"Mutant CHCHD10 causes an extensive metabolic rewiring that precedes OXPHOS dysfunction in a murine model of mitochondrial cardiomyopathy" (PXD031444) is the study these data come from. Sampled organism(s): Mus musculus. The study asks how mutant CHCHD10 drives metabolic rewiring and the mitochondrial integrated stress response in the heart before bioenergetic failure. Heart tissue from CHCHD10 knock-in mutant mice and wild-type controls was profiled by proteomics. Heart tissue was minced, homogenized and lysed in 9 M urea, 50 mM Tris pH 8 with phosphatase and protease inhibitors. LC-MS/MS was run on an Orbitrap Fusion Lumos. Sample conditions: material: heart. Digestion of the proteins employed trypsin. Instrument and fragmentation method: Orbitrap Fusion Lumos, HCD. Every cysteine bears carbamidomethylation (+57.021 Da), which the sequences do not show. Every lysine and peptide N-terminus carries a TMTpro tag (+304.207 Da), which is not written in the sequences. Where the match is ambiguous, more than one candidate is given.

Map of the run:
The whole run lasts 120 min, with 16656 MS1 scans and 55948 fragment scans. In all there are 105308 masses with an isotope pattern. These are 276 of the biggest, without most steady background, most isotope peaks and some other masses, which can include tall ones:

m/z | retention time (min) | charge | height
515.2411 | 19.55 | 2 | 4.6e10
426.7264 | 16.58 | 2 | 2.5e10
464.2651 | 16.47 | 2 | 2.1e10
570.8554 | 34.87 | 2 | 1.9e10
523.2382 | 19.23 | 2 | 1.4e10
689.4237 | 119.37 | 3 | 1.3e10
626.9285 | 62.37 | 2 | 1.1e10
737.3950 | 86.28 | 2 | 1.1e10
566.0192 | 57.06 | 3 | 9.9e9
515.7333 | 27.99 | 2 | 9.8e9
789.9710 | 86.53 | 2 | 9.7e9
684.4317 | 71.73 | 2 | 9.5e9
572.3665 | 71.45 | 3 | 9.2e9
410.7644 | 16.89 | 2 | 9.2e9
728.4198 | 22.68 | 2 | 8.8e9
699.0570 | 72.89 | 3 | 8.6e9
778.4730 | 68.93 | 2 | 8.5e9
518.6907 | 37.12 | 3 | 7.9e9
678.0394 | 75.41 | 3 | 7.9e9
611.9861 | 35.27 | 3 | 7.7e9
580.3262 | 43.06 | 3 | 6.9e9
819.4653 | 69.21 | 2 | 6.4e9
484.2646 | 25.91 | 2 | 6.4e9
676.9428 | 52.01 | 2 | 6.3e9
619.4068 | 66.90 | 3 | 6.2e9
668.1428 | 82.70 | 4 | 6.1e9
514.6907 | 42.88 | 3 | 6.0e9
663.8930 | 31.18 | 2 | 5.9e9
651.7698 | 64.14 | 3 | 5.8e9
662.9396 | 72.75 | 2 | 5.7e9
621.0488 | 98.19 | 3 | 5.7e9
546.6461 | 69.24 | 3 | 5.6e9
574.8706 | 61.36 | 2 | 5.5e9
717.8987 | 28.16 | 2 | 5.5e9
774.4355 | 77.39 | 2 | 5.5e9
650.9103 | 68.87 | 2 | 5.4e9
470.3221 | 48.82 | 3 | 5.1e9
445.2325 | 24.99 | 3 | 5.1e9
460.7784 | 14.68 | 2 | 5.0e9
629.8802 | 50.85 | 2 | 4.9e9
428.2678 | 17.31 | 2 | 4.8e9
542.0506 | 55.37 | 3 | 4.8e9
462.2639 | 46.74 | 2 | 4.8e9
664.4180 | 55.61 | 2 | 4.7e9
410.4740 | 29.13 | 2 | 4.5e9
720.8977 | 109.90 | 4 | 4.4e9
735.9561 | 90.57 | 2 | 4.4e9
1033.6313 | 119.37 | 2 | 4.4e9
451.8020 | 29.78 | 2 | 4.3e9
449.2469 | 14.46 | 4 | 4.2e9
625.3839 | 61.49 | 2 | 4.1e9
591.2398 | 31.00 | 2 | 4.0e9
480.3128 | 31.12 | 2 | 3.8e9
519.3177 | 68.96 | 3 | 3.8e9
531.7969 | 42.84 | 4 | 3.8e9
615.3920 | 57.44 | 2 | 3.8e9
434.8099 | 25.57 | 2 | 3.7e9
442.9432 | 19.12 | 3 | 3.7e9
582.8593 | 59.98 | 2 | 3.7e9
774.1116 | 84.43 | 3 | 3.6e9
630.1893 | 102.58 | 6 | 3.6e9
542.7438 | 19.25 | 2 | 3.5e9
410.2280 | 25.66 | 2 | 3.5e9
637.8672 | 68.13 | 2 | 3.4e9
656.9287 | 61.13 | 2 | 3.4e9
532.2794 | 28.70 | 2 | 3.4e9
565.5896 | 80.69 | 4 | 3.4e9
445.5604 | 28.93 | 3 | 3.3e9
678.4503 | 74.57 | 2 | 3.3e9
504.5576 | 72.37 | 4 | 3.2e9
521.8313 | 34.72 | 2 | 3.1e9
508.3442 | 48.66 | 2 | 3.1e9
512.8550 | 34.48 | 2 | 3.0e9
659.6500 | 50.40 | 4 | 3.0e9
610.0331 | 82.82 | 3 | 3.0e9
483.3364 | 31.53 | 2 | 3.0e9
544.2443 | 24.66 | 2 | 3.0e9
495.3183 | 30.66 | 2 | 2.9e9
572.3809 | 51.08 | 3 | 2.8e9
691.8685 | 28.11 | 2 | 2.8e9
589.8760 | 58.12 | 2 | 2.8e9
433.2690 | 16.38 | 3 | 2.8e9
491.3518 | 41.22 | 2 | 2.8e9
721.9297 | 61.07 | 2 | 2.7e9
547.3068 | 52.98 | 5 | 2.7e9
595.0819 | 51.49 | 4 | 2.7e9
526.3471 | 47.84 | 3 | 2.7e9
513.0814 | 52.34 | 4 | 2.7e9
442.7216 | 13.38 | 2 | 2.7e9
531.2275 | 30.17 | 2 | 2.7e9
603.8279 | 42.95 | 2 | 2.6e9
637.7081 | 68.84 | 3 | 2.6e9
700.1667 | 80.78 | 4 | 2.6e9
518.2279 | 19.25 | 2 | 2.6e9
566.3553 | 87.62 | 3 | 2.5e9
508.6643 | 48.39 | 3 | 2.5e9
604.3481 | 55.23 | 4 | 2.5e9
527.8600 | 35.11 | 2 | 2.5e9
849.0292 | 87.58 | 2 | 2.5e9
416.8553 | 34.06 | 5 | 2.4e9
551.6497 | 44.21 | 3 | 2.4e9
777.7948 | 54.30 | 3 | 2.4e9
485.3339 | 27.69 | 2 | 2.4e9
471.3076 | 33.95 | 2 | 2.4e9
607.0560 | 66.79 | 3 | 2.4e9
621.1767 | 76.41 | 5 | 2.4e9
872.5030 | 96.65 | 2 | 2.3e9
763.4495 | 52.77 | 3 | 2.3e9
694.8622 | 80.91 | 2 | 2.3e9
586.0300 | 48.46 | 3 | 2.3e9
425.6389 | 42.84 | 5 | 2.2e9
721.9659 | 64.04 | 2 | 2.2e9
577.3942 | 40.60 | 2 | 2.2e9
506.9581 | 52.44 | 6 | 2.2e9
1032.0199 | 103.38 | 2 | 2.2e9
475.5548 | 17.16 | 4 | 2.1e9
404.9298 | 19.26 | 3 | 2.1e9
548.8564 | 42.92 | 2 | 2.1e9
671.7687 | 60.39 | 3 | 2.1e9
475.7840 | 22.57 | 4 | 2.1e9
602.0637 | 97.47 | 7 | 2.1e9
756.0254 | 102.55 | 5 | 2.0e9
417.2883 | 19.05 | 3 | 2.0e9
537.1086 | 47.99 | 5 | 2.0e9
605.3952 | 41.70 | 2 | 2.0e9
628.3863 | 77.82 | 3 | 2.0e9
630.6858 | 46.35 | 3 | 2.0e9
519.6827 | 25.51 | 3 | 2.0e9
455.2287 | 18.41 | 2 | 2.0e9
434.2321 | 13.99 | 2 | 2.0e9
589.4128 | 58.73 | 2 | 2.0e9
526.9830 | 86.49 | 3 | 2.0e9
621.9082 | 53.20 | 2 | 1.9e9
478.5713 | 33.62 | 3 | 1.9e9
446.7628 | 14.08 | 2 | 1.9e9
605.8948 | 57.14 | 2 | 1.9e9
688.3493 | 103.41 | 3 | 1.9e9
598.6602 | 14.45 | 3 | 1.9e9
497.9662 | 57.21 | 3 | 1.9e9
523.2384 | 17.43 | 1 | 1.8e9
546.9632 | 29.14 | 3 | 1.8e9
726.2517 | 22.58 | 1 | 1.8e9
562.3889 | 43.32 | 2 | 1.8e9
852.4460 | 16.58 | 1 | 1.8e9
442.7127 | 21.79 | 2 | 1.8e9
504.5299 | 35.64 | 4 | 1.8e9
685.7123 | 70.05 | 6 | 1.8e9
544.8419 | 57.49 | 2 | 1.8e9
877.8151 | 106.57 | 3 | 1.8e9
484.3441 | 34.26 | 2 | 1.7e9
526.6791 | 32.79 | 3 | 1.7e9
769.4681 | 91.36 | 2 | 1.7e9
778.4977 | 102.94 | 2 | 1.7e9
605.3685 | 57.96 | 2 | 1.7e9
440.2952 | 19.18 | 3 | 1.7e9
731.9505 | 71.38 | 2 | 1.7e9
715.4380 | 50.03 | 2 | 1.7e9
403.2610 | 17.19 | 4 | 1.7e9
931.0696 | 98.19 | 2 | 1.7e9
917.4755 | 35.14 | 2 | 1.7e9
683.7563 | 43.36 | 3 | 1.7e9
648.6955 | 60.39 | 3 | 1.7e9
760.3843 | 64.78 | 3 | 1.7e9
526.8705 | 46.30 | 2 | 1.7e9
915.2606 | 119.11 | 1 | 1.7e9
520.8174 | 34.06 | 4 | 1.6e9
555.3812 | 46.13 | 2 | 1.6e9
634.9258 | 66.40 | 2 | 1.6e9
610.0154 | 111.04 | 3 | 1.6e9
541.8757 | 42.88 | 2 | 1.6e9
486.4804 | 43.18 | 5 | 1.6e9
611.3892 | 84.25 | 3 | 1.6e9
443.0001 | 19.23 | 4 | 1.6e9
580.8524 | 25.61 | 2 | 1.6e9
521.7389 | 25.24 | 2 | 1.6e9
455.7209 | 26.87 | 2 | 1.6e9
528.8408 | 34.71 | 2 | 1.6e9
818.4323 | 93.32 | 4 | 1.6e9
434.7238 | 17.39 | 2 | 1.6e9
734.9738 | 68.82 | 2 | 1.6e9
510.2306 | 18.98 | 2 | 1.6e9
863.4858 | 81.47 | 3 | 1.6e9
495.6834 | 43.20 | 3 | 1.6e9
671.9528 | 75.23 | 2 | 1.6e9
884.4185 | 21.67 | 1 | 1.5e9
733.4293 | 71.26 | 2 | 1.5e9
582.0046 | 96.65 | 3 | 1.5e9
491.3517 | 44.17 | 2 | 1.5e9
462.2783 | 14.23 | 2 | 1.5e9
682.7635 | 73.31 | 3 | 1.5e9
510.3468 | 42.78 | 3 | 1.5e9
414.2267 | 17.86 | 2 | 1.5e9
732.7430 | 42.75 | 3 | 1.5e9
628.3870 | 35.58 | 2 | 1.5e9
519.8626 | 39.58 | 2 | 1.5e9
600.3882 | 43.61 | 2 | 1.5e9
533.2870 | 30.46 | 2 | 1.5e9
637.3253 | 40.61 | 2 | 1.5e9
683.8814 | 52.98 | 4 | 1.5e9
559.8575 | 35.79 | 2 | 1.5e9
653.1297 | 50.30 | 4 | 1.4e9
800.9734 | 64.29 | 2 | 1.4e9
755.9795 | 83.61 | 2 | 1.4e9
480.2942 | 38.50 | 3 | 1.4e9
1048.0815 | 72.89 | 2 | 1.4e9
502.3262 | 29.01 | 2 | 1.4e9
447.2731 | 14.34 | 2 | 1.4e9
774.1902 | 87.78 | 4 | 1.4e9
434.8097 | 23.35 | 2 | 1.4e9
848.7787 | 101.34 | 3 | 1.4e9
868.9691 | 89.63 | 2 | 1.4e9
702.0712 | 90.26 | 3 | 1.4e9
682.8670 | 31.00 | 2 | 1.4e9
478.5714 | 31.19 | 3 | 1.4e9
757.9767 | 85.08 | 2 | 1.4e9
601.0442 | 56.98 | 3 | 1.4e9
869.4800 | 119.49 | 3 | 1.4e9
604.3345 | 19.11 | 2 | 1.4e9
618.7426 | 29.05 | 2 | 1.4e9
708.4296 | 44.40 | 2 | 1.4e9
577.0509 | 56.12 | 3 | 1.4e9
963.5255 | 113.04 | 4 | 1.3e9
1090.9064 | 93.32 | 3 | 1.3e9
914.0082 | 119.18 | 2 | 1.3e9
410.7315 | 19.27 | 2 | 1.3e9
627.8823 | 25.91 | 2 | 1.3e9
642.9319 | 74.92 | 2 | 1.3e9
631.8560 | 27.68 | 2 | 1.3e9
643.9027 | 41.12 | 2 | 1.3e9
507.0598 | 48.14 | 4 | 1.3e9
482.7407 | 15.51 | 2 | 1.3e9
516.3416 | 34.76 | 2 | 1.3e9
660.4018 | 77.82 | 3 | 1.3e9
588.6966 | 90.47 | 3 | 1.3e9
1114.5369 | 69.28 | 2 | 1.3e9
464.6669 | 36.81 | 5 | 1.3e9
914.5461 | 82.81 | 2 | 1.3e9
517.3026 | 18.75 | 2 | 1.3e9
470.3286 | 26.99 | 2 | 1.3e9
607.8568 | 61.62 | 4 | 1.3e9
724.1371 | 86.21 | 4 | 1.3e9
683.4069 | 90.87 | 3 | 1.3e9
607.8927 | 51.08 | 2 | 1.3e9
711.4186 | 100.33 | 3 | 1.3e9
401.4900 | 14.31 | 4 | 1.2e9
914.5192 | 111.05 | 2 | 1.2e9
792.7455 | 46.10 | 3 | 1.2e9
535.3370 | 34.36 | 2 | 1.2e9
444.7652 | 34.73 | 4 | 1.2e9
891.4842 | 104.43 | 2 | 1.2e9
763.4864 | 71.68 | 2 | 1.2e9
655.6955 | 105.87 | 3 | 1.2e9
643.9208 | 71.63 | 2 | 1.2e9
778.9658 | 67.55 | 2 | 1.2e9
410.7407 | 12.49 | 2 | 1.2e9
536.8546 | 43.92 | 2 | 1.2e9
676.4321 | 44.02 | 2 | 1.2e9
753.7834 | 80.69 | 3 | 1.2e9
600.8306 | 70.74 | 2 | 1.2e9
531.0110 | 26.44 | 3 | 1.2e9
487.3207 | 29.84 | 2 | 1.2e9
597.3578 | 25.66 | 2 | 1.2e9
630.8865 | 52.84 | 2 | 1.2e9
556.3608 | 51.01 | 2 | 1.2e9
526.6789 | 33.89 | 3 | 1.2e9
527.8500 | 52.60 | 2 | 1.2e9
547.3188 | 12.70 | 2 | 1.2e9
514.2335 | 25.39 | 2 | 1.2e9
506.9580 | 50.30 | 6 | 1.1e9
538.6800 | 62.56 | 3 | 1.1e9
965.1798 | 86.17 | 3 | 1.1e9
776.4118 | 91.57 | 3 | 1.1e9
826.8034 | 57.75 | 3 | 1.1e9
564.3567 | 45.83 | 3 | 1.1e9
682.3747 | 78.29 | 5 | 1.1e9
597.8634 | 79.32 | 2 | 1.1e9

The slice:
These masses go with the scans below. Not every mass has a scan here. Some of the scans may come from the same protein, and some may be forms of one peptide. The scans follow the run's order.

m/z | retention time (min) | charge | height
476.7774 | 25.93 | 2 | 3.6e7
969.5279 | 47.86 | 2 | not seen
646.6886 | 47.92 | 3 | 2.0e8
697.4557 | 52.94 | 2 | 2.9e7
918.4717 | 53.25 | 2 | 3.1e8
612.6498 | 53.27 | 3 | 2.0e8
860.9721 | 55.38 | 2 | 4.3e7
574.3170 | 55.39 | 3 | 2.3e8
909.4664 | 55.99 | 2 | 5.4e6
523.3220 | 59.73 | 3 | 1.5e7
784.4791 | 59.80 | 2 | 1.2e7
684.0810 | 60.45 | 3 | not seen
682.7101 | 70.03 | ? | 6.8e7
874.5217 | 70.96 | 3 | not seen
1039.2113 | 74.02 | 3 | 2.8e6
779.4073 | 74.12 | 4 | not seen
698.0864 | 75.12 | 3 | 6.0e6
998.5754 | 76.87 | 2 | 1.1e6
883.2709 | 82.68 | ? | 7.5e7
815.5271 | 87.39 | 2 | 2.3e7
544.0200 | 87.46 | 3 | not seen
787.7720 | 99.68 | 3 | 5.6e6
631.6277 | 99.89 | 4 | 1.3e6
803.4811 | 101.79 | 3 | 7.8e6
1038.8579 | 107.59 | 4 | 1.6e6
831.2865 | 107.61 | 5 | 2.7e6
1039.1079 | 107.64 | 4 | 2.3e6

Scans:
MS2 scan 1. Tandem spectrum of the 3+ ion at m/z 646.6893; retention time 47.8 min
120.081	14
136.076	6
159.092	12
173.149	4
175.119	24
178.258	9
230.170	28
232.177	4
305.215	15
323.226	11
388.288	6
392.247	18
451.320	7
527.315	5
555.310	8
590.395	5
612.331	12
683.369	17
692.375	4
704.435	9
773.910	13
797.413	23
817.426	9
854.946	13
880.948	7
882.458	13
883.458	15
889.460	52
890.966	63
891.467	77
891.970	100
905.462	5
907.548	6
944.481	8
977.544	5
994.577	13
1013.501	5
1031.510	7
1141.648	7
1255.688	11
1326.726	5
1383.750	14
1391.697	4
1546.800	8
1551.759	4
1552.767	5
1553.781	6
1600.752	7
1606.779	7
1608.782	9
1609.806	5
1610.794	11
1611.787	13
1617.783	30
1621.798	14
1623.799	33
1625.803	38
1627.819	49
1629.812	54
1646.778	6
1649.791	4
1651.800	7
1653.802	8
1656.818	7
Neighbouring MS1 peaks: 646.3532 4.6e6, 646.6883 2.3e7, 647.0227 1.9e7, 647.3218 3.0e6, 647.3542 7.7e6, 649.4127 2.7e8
Interpretation: SYGANFSWNKR - 0.99
From: NADH dehydrogenase [ubiquinone] iron-sulfur protein 4, mitochondrial (Ndufs4, Q9CXZ1)
Fragment ions: y1 (175.119); y4 (907.548); y5 (994.577); y6 (1141.648); y7 (1255.688); y8 (1326.726); y9 (1383.750); y9++ (692.375); y10 (1546.800); y10++ (773.910); b1 (392.247); b2 (555.310); b3 (612.331); b4 (683.369); b5 (797.413); b6 (944.481); b7 (1031.510); y2-NH3 (590.395); y3-NH3 (704.435); y5-NH3 (977.544); b7-H2O (1013.501); a2 (527.315); F immonium (120.081); Y immonium (136.076); W immonium (159.092); tag ion (305.215)

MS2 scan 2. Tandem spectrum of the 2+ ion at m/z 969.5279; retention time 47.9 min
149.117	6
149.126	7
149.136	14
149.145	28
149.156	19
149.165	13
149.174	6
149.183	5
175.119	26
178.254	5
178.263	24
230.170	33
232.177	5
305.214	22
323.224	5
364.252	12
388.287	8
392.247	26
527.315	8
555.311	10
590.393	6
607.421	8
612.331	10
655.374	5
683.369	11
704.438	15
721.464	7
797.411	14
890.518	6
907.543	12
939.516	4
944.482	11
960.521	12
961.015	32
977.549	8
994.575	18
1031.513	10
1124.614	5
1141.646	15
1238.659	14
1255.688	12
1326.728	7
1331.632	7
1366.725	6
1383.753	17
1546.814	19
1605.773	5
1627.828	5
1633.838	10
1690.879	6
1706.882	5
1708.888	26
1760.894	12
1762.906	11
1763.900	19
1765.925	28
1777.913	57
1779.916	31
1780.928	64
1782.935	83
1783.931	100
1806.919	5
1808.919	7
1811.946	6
Same neutral mass as scan 1, in a different charge state and at about the same time. Shared peaks include scan 1's y1, y4, y5, y6, y7, y8, y9 and y10.
Interpretation: SYGANFSWNKR - 0.99
From: NADH dehydrogenase [ubiquinone] iron-sulfur protein 4, mitochondrial (Ndufs4, Q9CXZ1)
Fragment ions: y1 (175.119); y2 (607.421); y3 (721.464); y4 (907.543); y5 (994.575); y6 (1141.646); y7 (1255.688); y8 (1326.728); y9 (1383.753); y10 (1546.814); b1 (392.247); b2 (555.311); b3 (612.331); b4 (683.369); b5 (797.411); b6 (944.482); b7 (1031.513); b9 (1331.632); y2-NH3 (590.393); y3-NH3 (704.438); y4-NH3 (890.518); y5-NH3 (977.549); y6-NH3 (1124.614); y7-NH3 (1238.659); y9-NH3 (1366.725); a1 (364.252); a2 (527.315); a4 (655.374); precursor-H2O++ (960.521); precursor-NH3++ (961.015); tag ion (305.214)

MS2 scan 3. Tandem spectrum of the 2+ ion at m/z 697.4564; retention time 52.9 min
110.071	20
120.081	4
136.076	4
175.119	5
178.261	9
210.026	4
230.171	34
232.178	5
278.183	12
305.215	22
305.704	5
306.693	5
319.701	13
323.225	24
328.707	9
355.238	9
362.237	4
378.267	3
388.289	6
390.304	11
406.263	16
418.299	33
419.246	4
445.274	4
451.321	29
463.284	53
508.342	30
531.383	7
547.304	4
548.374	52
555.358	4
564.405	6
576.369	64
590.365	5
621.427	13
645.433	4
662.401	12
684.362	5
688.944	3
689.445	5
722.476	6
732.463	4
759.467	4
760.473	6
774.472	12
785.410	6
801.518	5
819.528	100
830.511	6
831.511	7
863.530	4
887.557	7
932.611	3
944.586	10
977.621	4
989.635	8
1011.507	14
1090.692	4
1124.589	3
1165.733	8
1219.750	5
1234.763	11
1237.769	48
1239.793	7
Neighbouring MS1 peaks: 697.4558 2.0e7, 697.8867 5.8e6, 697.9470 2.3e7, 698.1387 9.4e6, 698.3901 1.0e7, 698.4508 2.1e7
Interpretation: LINNAIK - 0.80 / LLNNAIK - 0.10
From: AP-2 complex subunit alpha-2 (Ap2a2, P17427) (or a close relative)
Fragment ions for the first candidate: y1 (451.321); y2 (564.405); y5 (863.530); b1 (418.299); b2 (531.383); b3 (645.433); b4 (759.467); b5 (830.511); y4-NH3 (732.463); a1 (390.304); precursor-NH3++ (688.944); tag ion (305.215); precursor-NH3++ isotope (689.445)
Likely co-fragmented peptide: TGIPTLGK [z=2] - b2 (463.284); y2 (508.342); b3 (576.369); y3 (621.427); y4 (722.476); b5 (774.472); y5 (819.528); b6 (887.557); y6 (932.611); y7 (989.635)

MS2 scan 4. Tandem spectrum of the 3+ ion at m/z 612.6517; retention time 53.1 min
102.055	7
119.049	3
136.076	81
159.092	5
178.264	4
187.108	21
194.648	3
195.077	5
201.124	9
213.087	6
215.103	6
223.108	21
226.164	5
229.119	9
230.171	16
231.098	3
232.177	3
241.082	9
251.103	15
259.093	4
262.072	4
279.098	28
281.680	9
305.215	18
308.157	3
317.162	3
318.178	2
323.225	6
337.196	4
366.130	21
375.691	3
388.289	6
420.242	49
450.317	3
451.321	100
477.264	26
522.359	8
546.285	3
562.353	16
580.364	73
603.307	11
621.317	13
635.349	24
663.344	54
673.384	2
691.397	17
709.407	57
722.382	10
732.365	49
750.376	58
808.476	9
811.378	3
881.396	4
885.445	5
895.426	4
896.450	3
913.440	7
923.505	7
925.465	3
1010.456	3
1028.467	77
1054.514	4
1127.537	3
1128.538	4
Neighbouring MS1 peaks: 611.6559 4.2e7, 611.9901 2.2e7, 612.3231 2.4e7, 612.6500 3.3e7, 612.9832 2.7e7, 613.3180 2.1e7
Interpretation: N(+0.98)GWSYDVEEK - 0.99
From: NADH dehydrogenase [ubiquinone] iron-sulfur protein 4, mitochondrial (Ndufs4, Q9CXZ1)
Fragment ions: y1 (451.321); y1++ (226.164); y2 (580.364); y3 (709.407); y4 (808.476); y5 (923.505); b1 (420.242); b2 (477.264); b3 (663.344); b4 (750.376); b5 (913.440); b6 (1028.467); b7 (1127.537); y2-H2O (562.353); y2-H2O++ (281.680); y3-H2O (691.397); b4-H2O (732.365); b5-H2O (895.426); b6-H2O (1010.456); a3 (635.349); a4 (722.382); a5 (885.445); int. DV-CO (187.108); int. VE-CO (201.124); int. DV (215.103); int. SY-CO (223.108); int. VE (229.119); int. EE-CO (231.098); int. EE-H2O (241.082); int. SY (251.103); int. EE (259.093); int. YD (279.098); int. SYD (366.130); E immonium (102.055); Y immonium (136.076); W immonium (159.092); tag ion (305.215); b7 isotope (1128.538)

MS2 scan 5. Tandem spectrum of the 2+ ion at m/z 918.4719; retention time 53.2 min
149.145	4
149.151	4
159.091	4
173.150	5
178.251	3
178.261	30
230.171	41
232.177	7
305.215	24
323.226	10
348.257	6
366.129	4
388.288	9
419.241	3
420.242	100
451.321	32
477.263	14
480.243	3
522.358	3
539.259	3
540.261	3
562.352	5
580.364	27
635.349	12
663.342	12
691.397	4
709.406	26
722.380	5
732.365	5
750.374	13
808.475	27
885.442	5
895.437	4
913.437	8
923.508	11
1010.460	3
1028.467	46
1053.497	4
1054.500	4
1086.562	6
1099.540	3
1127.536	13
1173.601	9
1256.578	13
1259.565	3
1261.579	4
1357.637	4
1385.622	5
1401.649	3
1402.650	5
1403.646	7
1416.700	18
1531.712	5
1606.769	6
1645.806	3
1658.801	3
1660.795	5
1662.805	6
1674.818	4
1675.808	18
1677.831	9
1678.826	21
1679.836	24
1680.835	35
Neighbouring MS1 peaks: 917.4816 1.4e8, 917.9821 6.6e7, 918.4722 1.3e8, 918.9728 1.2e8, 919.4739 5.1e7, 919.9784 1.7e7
Same neutral mass as scan 4, in a different charge state and at about the same time. Shared peaks include that scan's b5, b6, b7, y1, y2, y3, y4 and y5.
Interpretation: N(+0.98)GWSYDVEEK - 0.99
From: NADH dehydrogenase [ubiquinone] iron-sulfur protein 4, mitochondrial (Ndufs4, Q9CXZ1)
Fragment ions: y1 (451.321); y2 (580.364); y3 (709.406); y4 (808.475); y5 (923.508); y6 (1086.562); y7 (1173.601); y9 (1416.700); b1 (420.242); b2 (477.263); b3 (663.342); b4 (750.374); b5 (913.437); b6 (1028.467); b7 (1127.536); b8 (1256.578); b9 (1385.622); y2-H2O (562.352); y3-H2O (691.397); b4-H2O (732.365); b6-H2O (1010.460); a3 (635.349); a4 (722.380); a5 (885.442); a7 (1099.540); int. SYD (366.129); W immonium (159.091); tag ion (305.215)

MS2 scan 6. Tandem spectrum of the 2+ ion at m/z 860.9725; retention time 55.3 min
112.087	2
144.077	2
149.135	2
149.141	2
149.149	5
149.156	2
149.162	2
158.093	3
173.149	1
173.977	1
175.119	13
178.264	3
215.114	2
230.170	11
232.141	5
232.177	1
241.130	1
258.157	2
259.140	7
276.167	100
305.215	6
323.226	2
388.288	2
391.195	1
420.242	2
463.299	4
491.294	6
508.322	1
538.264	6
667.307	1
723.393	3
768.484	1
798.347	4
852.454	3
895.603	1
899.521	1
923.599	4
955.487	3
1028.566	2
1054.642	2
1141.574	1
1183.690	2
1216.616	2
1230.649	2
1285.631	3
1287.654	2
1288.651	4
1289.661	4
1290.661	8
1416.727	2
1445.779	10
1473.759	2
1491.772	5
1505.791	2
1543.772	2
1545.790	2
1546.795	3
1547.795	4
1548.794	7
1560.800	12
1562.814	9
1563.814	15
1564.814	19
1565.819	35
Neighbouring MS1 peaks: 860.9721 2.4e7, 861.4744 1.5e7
Interpretation: WKMEFDTR - 0.99
From: NADH dehydrogenase [ubiquinone] iron-sulfur protein 4, mitochondrial (Ndufs4, Q9CXZ1)
Fragment ions: y1 (175.119); y2 (276.167); y3 (391.195); y4 (538.264); y5 (667.307); y6 (798.347); y7 (1230.649); b1 (491.294); b2 (923.599); b3 (1054.642); b4 (1183.690); b6 (1445.779); b6++ (723.393); y1-NH3 (158.093); y2-H2O (258.157); y2-NH3 (259.140); a1 (463.299); a2 (895.603); precursor-NH3++ (852.454); R-NH3 immonium (112.087); tag ion (305.215)

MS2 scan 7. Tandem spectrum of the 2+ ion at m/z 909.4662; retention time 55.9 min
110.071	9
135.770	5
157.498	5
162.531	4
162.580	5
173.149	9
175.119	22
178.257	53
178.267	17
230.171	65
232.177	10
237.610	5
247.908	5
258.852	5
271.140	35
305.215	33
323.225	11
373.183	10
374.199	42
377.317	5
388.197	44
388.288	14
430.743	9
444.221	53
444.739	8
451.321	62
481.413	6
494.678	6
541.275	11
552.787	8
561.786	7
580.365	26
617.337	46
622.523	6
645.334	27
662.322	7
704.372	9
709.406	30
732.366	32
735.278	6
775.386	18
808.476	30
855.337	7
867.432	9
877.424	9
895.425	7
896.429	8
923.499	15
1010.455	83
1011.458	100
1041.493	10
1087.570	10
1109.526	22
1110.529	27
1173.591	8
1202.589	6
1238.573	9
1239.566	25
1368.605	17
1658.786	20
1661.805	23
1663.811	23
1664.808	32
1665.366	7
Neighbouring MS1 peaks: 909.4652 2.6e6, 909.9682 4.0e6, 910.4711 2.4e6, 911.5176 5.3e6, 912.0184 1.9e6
Compared with scan 5, this peptide measures about 18.01 Da lighter. The peaks in common include that scan's y1, y2, y3, y4, y5 and y7. Moved by the same mass: that scan's b3 to 645.334, b4 to 732.366, b5 to 895.425, b6 to 1010.455, b7 to 1109.526.
Interpretation: N(-17.03)GWSYDVEEK - 0.70
From: NADH dehydrogenase [ubiquinone] iron-sulfur protein 4, mitochondrial (Ndufs4, Q9CXZ1), if the peptide is right
Fragment ions: y1 (451.321); y2 (580.365); y3 (709.406); y4 (808.476); y5 (923.499); y7 (1173.591); b3 (645.334); b4 (732.366); b5 (895.425); b6 (1010.455); b7 (1109.526); b8 (1238.573); b5-H2O (877.424); a3 (617.337); a4 (704.372); a5 (867.432); tag ion (305.215); b5 isotope (896.429); b6 isotope (1011.458); b7 isotope (1110.529)

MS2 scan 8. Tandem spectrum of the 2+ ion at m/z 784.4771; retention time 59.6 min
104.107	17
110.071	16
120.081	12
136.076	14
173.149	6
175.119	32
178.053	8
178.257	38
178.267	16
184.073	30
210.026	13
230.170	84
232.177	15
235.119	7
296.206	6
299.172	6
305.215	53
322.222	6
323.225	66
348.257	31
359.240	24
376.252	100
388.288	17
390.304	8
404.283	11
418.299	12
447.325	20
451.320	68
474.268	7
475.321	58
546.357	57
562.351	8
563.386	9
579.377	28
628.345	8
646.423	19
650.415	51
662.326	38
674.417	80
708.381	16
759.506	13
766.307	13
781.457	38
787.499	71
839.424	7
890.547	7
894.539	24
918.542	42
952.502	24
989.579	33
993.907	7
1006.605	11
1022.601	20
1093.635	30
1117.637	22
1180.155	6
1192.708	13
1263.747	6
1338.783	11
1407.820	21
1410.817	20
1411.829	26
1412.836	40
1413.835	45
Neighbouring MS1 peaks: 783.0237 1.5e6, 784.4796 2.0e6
Interpretation: AVAQLMAQK - 0.99
From: 3-oxoacyl-[acyl-carrier-protein] reductase (Cbr4, Q91VT4)
Fragment ions: y1 (451.320); y2 (579.377); y3 (650.415); y4 (781.457); y5 (894.539); y6 (1022.601); y7 (1093.635); y8 (1192.708); b1 (376.252); b2 (475.321); b3 (546.357); b4 (674.417); b5 (787.499); b6 (918.542); b7 (989.579); b8 (1117.637); y2-NH3 (562.351); a1 (348.257); a2 (447.325); a4 (646.423); a5 (759.506); a6 (890.547); int. VAQ (299.172); tag ion (305.215)

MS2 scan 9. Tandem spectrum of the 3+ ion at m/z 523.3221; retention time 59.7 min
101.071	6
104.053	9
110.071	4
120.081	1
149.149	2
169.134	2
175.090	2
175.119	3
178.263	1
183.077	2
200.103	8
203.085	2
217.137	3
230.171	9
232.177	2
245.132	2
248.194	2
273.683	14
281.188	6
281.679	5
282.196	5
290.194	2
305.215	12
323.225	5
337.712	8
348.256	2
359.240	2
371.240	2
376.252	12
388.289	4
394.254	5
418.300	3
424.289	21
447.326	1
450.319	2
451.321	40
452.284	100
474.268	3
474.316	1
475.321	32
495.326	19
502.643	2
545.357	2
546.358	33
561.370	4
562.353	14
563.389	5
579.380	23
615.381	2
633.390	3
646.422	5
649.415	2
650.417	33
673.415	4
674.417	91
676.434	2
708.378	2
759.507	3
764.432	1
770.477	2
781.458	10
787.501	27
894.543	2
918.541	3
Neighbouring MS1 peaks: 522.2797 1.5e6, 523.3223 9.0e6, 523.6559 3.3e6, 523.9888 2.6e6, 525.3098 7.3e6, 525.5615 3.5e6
Same neutral mass as scan 8, at another charge and at about the same time. Recurring here: scan 8's b4, b5, b6, y1, y2, y3, y4 and y5.
Interpretation: AVAQLMAQK - 0.99
From: 3-oxoacyl-[acyl-carrier-protein] reductase (Cbr4, Q91VT4)
Fragment ions: y1 (451.321); y2 (579.380); y2++ (290.194); y3 (650.417); y4 (781.458); y5 (894.543); b1 (376.252); b2 (475.321); b3 (546.358); b4 (674.417); b5 (787.501); b6 (918.541); y2-H2O (561.370); y2-NH3 (562.353); y2-NH3++ (281.679); y3-NH3 (633.390); y4-NH3 (764.432); b5-NH3 (770.477); a1 (348.256); a2 (447.326); a4 (646.422); a5 (759.507); int. MA-CO (175.090); int. AQ (200.103); int. MA (203.085); int. LM-CO (217.137); int. LM (245.132); Q immonium (101.071); M immonium (104.053); tag ion (305.215)

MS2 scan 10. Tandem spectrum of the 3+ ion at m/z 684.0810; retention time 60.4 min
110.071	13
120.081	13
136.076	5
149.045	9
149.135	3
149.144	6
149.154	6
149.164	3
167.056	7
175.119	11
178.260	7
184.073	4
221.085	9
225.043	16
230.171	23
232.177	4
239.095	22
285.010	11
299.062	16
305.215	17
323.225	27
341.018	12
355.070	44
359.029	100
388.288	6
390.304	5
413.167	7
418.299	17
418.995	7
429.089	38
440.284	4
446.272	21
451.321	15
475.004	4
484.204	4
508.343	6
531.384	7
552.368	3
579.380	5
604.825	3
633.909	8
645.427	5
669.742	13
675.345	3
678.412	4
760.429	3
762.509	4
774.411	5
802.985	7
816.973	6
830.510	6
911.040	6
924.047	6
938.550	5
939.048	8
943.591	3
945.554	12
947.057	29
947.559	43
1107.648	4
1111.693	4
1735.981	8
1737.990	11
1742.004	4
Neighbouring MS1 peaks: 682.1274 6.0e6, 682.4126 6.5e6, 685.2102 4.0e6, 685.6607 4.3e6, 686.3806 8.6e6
Interpretation: LINNAIKNDLASR - 0.90
From: AP-2 complex subunit alpha-2 (Ap2a2, P17427) (or a close relative)
Fragment ions: y1 (175.119); y4 (446.272); y6 (675.345); y7 (1107.648); y11++ (760.429); y12++ (816.973); b1 (418.299); b2 (531.384); b3 (645.427); b5 (830.510); b6 (943.591); b9++ (802.985); a1 (390.304); precursor-NH3+++ (678.412); tag ion (305.215)

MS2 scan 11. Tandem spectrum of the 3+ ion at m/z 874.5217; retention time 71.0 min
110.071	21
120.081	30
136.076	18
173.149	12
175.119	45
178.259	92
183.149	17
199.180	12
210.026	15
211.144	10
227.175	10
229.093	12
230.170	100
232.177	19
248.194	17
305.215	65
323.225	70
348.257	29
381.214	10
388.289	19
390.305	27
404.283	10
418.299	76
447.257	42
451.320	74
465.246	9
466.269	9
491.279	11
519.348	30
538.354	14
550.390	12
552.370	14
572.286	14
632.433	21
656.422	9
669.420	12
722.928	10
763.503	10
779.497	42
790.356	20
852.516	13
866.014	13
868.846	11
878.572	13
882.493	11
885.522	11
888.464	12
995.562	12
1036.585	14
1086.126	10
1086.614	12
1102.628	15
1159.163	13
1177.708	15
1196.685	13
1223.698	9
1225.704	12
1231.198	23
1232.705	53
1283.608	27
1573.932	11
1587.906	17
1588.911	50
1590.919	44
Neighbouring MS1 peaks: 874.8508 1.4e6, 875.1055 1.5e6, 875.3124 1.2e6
Interpretation: LTLFVNGQPRPLESSQVK - 0.90
From: TFG protein (Tfg, Q9Z1A1)
Fragment ions: y1 (451.320); y2 (550.390); y5 (852.516); y6++ (491.279); y10++ (722.928); y15++ (995.562); y17++ (1102.628); b1 (418.299); b2 (519.348); b3 (632.433); b4 (779.497); b5 (878.572); b8 (1177.708); b13++ (885.522); b16++ (1036.585); b17++ (1086.126); a1 (390.305); precursor-NH3+++ (868.846); F immonium (120.081); tag ion (305.215)

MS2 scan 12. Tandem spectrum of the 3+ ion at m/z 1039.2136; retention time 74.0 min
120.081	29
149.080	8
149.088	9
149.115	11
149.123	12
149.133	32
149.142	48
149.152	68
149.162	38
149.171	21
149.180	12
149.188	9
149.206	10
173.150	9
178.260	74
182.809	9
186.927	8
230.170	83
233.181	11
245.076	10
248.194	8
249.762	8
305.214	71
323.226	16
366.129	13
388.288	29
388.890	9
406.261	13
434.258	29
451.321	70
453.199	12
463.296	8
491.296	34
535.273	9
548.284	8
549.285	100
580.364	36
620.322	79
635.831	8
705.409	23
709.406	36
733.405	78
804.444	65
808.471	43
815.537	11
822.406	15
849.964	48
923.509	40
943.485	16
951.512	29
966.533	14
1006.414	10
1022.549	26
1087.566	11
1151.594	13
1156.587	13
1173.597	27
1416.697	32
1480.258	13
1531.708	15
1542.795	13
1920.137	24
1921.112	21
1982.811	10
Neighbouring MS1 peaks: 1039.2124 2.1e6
Interpretation: EDAIAFAEKN(+0.98)GWSYDVEEK isolated at M+1 - 0.90
From: NADH dehydrogenase [ubiquinone] iron-sulfur protein 4, mitochondrial (Ndufs4, Q9CXZ1)
Fragment ions: y1 (451.321); y2 (580.364); y3 (709.406); y4 (808.471); y5 (923.509); y7 (1173.597); y9 (1416.697); b1 (434.258); b2 (549.285); b3 (620.322); b4 (733.405); b5 (804.444); b6 (951.512); b7 (1022.549); b8 (1151.594); b10++ (849.964); y6-NH3++ (535.273); b14-H2O++ (1087.566); a1 (406.261); a4 (705.409); int. SYD (366.129); F immonium (120.081); tag ion (305.214)

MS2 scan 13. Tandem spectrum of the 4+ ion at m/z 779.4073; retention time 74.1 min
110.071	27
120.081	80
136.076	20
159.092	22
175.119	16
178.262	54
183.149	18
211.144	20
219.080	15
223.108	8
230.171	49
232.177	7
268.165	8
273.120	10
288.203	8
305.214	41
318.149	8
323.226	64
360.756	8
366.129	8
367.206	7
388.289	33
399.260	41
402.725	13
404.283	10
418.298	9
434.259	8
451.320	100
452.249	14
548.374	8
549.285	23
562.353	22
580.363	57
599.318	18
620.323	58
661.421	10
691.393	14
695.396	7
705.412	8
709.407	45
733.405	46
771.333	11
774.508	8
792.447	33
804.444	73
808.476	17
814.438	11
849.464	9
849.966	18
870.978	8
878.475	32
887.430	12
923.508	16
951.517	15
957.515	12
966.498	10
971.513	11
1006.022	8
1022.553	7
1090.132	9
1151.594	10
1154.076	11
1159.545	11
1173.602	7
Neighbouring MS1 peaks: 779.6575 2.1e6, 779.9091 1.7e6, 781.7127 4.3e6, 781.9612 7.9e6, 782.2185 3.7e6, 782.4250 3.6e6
Against scan 4, the neutral mass is about 1278.67 Da heavier. The peaks in common include that scan's y1, y2, y3, y4 and y5.
Interpretation: EDAIAFAEKN(+0.98)GWSYDVEEK - 0.98
From: NADH dehydrogenase [ubiquinone] iron-sulfur protein 4, mitochondrial (Ndufs4, Q9CXZ1)
Fragment ions: y1 (451.320); y2 (580.363); y3 (709.407); y4 (808.476); y5 (923.508); y7 (1173.602); b1 (434.259); b2 (549.285); b3 (620.323); b4 (733.405); b5 (804.444); b6 (951.517); b7 (1022.553); b8 (1151.594); b9++ (792.447); b10++ (849.966); b11++ (878.475); b12++ (971.513); b15++ (1154.076); y2-H2O (562.353); y3-H2O (691.393); b13-H2O++ (1006.022); a4 (705.412); int. SYD (366.129); F immonium (120.081); Y immonium (136.076); W immonium (159.092); tag ion (305.214)

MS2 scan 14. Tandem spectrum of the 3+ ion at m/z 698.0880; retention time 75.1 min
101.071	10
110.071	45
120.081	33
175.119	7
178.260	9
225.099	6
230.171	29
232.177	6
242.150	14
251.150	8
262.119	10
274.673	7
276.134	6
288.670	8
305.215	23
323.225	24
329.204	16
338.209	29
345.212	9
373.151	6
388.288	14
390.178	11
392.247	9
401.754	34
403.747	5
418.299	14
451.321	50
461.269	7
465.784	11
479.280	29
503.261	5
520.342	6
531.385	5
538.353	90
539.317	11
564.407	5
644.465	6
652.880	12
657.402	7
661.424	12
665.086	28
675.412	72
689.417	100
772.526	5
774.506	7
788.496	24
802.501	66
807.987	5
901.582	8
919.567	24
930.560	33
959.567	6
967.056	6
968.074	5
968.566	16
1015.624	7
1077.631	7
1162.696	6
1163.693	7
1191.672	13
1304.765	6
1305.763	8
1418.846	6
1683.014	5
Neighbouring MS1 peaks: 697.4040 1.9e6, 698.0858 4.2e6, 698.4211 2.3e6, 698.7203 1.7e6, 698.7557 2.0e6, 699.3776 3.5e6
Interpretation: SSPLIQFNLLHSK - 0.99
From: AP-2 complex subunit alpha-2 (Ap2a2, P17427)
Fragment ions: y1 (451.321); y2 (538.353); y3 (675.412); y3++ (338.209); y4 (788.496); y5 (901.582); y6 (1015.624); y7 (1162.696); b1 (392.247); b2 (479.280); b4 (689.417); b5 (802.501); b6 (930.560); b7 (1077.631); b8 (1191.672); b9 (1304.765); y2-H2O (520.342); y3-H2O (657.402); y3-H2O++ (329.204); b2-H2O (461.269); a4 (661.424); a5 (774.506); int. HS (225.099); int. IQ (242.150); int. LH (251.150); int. FN (262.119); int. QF (276.134); int. QFN (390.178); int. IQFN (503.261); Q immonium (101.071); H immonium (110.071); F immonium (120.081); tag ion (305.215); y7 isotope (1163.693); b9 isotope (1305.763)

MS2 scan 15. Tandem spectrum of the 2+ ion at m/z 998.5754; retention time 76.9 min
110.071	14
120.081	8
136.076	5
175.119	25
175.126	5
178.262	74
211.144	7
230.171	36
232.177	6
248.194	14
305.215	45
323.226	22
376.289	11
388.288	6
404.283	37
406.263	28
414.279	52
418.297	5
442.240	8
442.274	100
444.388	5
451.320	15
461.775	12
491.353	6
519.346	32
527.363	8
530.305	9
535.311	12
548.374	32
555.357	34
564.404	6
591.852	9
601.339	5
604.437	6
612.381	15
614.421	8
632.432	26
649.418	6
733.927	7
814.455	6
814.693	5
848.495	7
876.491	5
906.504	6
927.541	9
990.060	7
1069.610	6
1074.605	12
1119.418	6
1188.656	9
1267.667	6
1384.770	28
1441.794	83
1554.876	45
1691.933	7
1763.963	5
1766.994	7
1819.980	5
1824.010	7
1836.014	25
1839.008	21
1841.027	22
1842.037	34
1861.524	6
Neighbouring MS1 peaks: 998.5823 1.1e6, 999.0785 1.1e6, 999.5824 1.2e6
Interpretation: HLGPVNFLVNAAGINR - 0.99
From: 3-oxoacyl-[acyl-carrier-protein] reductase (Cbr4, Q91VT4)
Fragment ions: y1 (175.119); y5 (530.305); y6 (601.339); y8 (814.455); y9 (927.541); y10 (1074.605); y11 (1188.656); y13 (1384.770); y14 (1441.794); y15 (1554.876); b1 (442.274); b2 (555.357); b3 (612.381); b7 (1069.610); b8++ (591.852); b11++ (733.927); y4-NH3 (442.240); a1 (414.279); a2 (527.363); precursor-NH3++ (990.060); H immonium (110.071); F immonium (120.081); tag ion (305.215)

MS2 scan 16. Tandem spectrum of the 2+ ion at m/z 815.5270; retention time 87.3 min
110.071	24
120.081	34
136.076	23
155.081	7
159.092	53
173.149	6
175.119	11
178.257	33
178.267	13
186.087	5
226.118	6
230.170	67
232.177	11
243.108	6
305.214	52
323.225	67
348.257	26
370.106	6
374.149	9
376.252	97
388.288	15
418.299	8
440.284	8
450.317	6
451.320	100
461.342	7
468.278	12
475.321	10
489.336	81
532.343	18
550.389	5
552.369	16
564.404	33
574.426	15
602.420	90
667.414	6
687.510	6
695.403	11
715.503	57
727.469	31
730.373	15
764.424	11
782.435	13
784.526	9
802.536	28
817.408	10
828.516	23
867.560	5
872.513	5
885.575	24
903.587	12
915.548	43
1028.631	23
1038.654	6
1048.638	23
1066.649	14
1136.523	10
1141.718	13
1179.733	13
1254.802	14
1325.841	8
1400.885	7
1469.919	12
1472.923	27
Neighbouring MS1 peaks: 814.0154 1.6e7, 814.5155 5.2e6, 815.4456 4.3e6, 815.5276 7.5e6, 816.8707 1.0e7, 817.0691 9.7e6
Interpretation: ALLLSTYIK - 0.99
From: AP-2 complex subunit alpha-2 (Ap2a2, P17427) (or a close relative)
Fragment ions: y1 (451.320); y2 (564.404); y3 (727.469); y4 (828.516); y5 (915.548); y6 (1028.631); y7 (1141.718); y8 (1254.802); b1 (376.252); b2 (489.336); b3 (602.420); b4 (715.503); b5 (802.536); b6 (903.587); b7 (1066.649); b8 (1179.733); b5-H2O (784.526); b6-H2O (885.575); b7-H2O (1048.638); a1 (348.257); a2 (461.342); a3 (574.426); a4 (687.510); a7 (1038.654); Y immonium (136.076); tag ion (305.214)

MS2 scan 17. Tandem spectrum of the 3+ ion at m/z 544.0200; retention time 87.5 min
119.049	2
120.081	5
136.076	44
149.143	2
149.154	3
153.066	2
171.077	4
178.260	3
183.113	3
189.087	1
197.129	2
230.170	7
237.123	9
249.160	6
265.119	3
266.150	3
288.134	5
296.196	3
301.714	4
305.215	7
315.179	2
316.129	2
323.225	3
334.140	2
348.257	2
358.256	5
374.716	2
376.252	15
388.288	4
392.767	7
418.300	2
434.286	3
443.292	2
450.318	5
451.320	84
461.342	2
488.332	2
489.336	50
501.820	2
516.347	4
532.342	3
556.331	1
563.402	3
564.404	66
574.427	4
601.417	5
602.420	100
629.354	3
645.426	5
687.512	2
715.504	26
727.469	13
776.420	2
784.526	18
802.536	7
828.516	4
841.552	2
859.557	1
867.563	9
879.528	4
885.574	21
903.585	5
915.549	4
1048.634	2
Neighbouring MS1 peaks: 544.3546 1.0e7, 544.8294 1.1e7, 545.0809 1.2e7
Same neutral mass as scan 16, at another charge and at about the same time. Recurring here: scan 16's b4, b5, b6, y1, y2, y3, y4 and y5.
Interpretation: ALLLSTYIK - 0.99
From: AP-2 complex subunit alpha-2 (Ap2a2, P17427) (or a close relative)
Fragment ions: y1 (451.320); y2 (564.404); y3 (727.469); y4 (828.516); y5 (915.549); b1 (376.252); b2 (489.336); b3 (602.420); b4 (715.504); b5 (802.536); b6 (903.585); b5-H2O (784.526); b6-H2O (885.574); b7-H2O (1048.634); a1 (348.257); a2 (461.342); a3 (574.427); a4 (687.512); int. ST-H2O (171.077); int. ST (189.087); int. TY-CO (237.123); int. TY (265.119); Y immonium (136.076); tag ion (305.215)

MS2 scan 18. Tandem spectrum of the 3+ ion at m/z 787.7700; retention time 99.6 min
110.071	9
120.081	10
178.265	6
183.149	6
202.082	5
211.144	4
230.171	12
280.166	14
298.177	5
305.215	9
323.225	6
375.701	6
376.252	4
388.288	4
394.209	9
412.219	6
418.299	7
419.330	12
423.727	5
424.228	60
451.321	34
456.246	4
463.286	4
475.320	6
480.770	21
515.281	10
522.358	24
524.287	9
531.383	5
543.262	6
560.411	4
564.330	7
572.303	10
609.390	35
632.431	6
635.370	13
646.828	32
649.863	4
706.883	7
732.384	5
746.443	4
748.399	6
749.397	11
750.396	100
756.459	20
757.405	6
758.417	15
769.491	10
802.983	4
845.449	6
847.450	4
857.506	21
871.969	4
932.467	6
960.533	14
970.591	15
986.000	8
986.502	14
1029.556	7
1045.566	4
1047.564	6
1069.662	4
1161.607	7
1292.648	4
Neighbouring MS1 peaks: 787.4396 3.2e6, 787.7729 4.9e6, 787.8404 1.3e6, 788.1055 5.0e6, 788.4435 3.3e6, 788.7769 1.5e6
Interpretation: ASTADPLSNMVLTFSAK - 0.99
From: NADH dehydrogenase [ubiquinone] iron-sulfur protein 4, mitochondrial (Ndufs4, Q9CXZ1)
Fragment ions: y1 (451.321); y2 (522.358); y3 (609.390); y4 (756.459); y5 (857.506); y6 (970.591); y7 (1069.662); b1 (376.252); b2 (463.286); b3 (564.330); b4 (635.370); b5 (750.396); b6 (847.450); b7 (960.533); b8 (1047.564); b9 (1161.607); b10 (1292.648); b5-H2O (732.384); b8-H2O (1029.556); int. PL-CO (183.149); int. SN (202.082); int. PL (211.144); int. PLS-H2O (280.166); int. PLS (298.177); int. PLSN (412.219); int. PLSNM (543.262); F immonium (120.081); tag ion (305.215)

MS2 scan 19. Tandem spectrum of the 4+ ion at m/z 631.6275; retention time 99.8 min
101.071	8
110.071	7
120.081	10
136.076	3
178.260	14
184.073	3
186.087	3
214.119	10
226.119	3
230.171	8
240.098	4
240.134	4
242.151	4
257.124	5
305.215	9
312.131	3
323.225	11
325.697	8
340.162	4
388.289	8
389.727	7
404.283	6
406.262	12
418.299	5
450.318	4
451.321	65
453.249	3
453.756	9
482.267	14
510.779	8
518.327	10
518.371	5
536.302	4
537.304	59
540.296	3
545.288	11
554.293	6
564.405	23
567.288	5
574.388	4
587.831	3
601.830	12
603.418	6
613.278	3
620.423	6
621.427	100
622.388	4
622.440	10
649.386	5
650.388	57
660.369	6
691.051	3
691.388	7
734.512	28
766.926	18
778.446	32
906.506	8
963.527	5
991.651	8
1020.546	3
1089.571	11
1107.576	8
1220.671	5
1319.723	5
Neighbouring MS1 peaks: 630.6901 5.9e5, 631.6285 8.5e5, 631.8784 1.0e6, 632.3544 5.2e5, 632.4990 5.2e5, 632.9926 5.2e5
Interpretation: TMIQQGGSIVNVGSIIGLK - 0.99
From: 3-oxoacyl-[acyl-carrier-protein] reductase (Cbr4, Q91VT4)
Fragment ions: y1 (451.321); y2 (564.405); y3 (621.427); y4 (734.512); y7 (991.651); b1 (406.262); b2 (537.304); b3 (650.388); b4 (778.446); b5 (906.506); b6 (963.527); b7 (1020.546); b8 (1107.576); b9 (1220.671); b10 (1319.723); y3-H2O (603.418); b8-H2O (1089.571); a3 (622.388); int. QG (186.087); int. VN (214.119); int. IQ (242.151); int. QQ (257.124); Q immonium (101.071); tag ion (305.215)

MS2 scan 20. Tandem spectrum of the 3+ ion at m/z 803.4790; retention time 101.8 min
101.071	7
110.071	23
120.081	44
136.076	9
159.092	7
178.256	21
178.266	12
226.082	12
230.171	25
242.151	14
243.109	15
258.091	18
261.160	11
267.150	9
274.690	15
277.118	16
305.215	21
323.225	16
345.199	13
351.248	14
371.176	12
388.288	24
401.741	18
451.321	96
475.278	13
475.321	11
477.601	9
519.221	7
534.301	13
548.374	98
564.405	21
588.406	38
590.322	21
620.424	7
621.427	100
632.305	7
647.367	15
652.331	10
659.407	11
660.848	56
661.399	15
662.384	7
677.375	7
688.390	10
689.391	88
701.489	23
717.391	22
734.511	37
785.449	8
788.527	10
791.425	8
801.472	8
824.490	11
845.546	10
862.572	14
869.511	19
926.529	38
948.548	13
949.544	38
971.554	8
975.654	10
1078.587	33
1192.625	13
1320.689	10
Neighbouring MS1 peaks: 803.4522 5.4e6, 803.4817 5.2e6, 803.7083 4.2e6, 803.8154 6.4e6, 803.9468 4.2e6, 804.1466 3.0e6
Interpretation: NNGVLFENQLLQIGLK - 0.99
From: AP-2 complex subunit alpha-2 (Ap2a2, P17427)
Fragment ions: y1 (451.321); y2 (564.405); y3 (621.427); y4 (734.511); y5 (862.572); y6 (975.654); b3 (590.322); b4 (689.391); b6 (949.544); b7 (1078.587); b8 (1192.625); b9 (1320.689); y5-NH3 (845.546); b5-NH3 (785.449); a4 (661.399); int. FENQ (519.221); Q immonium (101.071); F immonium (120.081); tag ion (305.215)

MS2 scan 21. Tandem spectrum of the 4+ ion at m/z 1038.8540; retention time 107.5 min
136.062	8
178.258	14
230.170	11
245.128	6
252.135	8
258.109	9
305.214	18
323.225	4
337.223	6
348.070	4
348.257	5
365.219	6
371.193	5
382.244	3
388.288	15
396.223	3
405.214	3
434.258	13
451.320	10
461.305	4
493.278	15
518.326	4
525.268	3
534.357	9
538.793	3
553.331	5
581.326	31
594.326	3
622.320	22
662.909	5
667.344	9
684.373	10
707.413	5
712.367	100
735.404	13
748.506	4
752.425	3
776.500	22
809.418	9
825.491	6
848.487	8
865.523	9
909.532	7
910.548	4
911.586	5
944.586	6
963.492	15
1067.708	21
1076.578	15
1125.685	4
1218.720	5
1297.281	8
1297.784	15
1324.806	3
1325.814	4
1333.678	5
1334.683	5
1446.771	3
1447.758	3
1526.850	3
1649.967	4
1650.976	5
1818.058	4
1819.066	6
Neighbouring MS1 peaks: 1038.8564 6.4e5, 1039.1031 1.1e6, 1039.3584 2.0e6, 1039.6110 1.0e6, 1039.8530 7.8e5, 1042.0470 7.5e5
Interpretation: EFMPPGLQELIPFVKPAPIDQEPSKK - 0.99
From: Serine--tRNA ligase, cytoplasmic (Sars1, P26638)
Fragment ions: y1 (451.320); y4 (1067.708); y4++ (534.357); y6 (1324.806); y6++ (662.909); y9 (1649.967); y9++ (825.491); y11 (1818.058); y11++ (909.532); y12++ (1125.685); y15++ (1297.281); b1 (434.258); b2 (581.326); b3 (712.367); b4 (809.418); b6 (963.492); b7 (1076.578); b9 (1333.678); b10 (1446.771); a2 (553.331); a3 (684.373); int. PF (245.128); int. PPG (252.135); int. QE (258.109); int. PPGL (365.219); int. LQE (371.193); int. PGLQ (396.223); int. PPGLQ (493.278); int. PGLQE (525.268); int. PPGLQE (622.320); int. PFVK (776.500); int. PFVKPA (944.586); tag ion (305.214); y15++ isotope (1297.784); y6 isotope (1325.814); b9 isotope (1334.683); y9 isotope (1650.976); y11 isotope (1819.066)

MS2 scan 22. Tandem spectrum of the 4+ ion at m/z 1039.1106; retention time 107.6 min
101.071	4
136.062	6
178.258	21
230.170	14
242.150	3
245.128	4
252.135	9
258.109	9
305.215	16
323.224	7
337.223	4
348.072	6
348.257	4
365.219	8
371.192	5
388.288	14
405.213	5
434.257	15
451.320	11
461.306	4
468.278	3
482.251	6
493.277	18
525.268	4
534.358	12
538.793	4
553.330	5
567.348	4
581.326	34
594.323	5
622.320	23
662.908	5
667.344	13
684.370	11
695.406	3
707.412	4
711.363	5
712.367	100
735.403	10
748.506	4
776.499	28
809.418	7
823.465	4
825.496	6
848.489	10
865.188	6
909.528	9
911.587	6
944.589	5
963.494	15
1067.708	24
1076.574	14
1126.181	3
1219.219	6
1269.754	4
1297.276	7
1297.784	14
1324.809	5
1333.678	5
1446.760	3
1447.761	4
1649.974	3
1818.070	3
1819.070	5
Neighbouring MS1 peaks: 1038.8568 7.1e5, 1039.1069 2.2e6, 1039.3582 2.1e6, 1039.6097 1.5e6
Interpretation: EFMPPGLQELIPFVKPAPIDQEPSKK isolated at M+1 - 0.99
From: Serine--tRNA ligase, cytoplasmic (Sars1, P26638)
Fragment ions: y1 (451.320); y4 (1067.708); y4++ (534.358); y6 (1324.809); y6++ (662.908); y9 (1649.974); y9++ (825.496); y11 (1818.070); y11++ (909.528); y15++ (1297.276); y15+++ (865.188); b1 (434.257); b2 (581.326); b3 (712.367); b4 (809.418); b6 (963.494); b7 (1076.574); b9 (1333.678); b10 (1446.760); a2 (553.330); a3 (684.370); int. LQ (242.150); int. PF (245.128); int. PPG (252.135); int. QE (258.109); int. PPGL (365.219); int. LQE (371.192); int. PPGLQ (493.277); int. PGLQE (525.268); int. PPGLQE (622.320); int. PFVK (776.499); int. PFVKPA (944.589); Q immonium (101.071); tag ion (305.215); y15++ isotope (1297.784); b10 isotope (1447.761); y11 isotope (1819.070)

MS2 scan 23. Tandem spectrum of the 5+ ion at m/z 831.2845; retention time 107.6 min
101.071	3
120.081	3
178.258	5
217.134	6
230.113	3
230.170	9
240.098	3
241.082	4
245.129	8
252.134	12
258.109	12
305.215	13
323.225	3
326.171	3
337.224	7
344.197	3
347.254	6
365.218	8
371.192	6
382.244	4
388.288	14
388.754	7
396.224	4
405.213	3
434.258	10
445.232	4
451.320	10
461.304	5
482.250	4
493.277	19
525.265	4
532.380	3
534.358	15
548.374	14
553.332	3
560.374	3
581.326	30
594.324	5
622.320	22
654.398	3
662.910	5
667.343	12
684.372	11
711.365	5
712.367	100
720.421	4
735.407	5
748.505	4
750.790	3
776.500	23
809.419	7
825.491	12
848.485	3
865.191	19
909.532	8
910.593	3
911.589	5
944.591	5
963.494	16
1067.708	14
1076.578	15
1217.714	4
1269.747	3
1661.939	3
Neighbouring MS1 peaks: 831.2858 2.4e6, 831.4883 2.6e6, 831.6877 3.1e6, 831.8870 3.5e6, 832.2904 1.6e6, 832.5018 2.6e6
Same neutral mass as scan 21, in a different charge state and at about the same time. The peaks in common include scan 21's b6, b7, y1, y4, y4++, y6++, y9++ and y11++.
Interpretation: EFMPPGLQELIPFVKPAPIDQEPSKK - 0.99
From: Serine--tRNA ligase, cytoplasmic (Sars1, P26638)
Fragment ions: y1 (451.320); y4 (1067.708); y4++ (534.358); y6++ (662.910); y7++ (720.421); y9++ (825.491); y11++ (909.532); y12+++ (750.790); y15+++ (865.191); b1 (434.258); b2 (581.326); b3 (712.367); b4 (809.419); b6 (963.494); b7 (1076.578); y6-NH3++ (654.398); a2 (553.332); a3 (684.372); int. PF-CO (217.134); int. QE-CO (230.113); int. QE-H2O (240.098); int. PF (245.129); int. PPG (252.134); int. QE (258.109); int. PID (326.171); int. PFV (344.197); int. PPGL (365.218); int. LQE (371.192); int. PGLQ (396.224); int. PPGLQ (493.277); int. PGLQE (525.265); int. VK (532.380); int. PPGLQE (622.320); int. PFVK (776.500); int. PFVKPA (944.591); Q immonium (101.071); F immonium (120.081); tag ion (305.215)

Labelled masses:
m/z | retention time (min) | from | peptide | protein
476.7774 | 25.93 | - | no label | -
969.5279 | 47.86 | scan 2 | SYGANFSWNKR | Ndufs4
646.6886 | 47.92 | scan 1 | SYGANFSWNKR | Ndufs4
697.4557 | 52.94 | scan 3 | LINNAIK (I or L uncertain) | Ap2a2 (or a close relative)
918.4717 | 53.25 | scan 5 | N(+0.98)GWSYDVEEK | Ndufs4
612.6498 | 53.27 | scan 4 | N(+0.98)GWSYDVEEK | Ndufs4
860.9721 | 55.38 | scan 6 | WKMEFDTR | Ndufs4
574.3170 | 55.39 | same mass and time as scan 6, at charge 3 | WKMEFDTR | Ndufs4
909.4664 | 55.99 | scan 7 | N(-17.03)GWSYDVEEK (uncertain) | Ndufs4, if the peptide is right
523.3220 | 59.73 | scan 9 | AVAQLMAQK | Cbr4
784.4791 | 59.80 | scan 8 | AVAQLMAQK | Cbr4
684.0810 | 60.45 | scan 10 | LINNAIKNDLASR | Ap2a2 (or a close relative)
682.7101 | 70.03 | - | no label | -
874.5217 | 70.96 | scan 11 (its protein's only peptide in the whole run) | LTLFVNGQPRPLESSQVK | Tfg (rests on one peptide)
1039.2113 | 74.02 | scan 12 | EDAIAFAEKN(+0.98)GWSYDVEEK isolated at M+1 | Ndufs4
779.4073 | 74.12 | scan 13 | EDAIAFAEKN(+0.98)GWSYDVEEK | Ndufs4
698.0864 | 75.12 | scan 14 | SSPLIQFNLLHSK | Ap2a2
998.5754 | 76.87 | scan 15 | HLGPVNFLVNAAGINR | Cbr4
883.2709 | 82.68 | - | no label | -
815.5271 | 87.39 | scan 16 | ALLLSTYIK | Ap2a2 (or a close relative)
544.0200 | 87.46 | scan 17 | ALLLSTYIK | Ap2a2 (or a close relative)
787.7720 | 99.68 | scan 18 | ASTADPLSNMVLTFSAK | Ndufs4
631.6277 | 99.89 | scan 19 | TMIQQGGSIVNVGSIIGLK | Cbr4
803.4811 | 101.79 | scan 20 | NNGVLFENQLLQIGLK | Ap2a2
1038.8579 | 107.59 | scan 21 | EFMPPGLQELIPFVKPAPIDQEPSKK | Sars1
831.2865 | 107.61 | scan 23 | EFMPPGLQELIPFVKPAPIDQEPSKK | Sars1
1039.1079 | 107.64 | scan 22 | EFMPPGLQELIPFVKPAPIDQEPSKK isolated at M+1 | Sars1

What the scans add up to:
- Scans 1, 2, 4, 5, 6, 12, 13 and 18: 5 peptides of NADH dehydrogenase [ubiquinone] iron-sulfur protein 4, mitochondrial (Ndufs4, Q9CXZ1). These scans cover residues 97-104, 115-150 and 159-169 of its 175 residues. Scan 7 may belong here too.
- Scans 3, 10, 14, 16, 17 and 20: 5 peptides of AP-2 complex subunit alpha-2 (Ap2a2, P17427). These scans cover residues 111-123, 516-528, 538-546 and 712-727 of its 938 residues. 3 of the peptides could also come from a close relative.
- Scans 8, 9, 15 and 19: 3 peptides of 3-oxoacyl-[acyl-carrier-protein] reductase (Cbr4, Q91VT4). These scans cover residues 17-25, 73-88 and 121-139 of its 236 residues.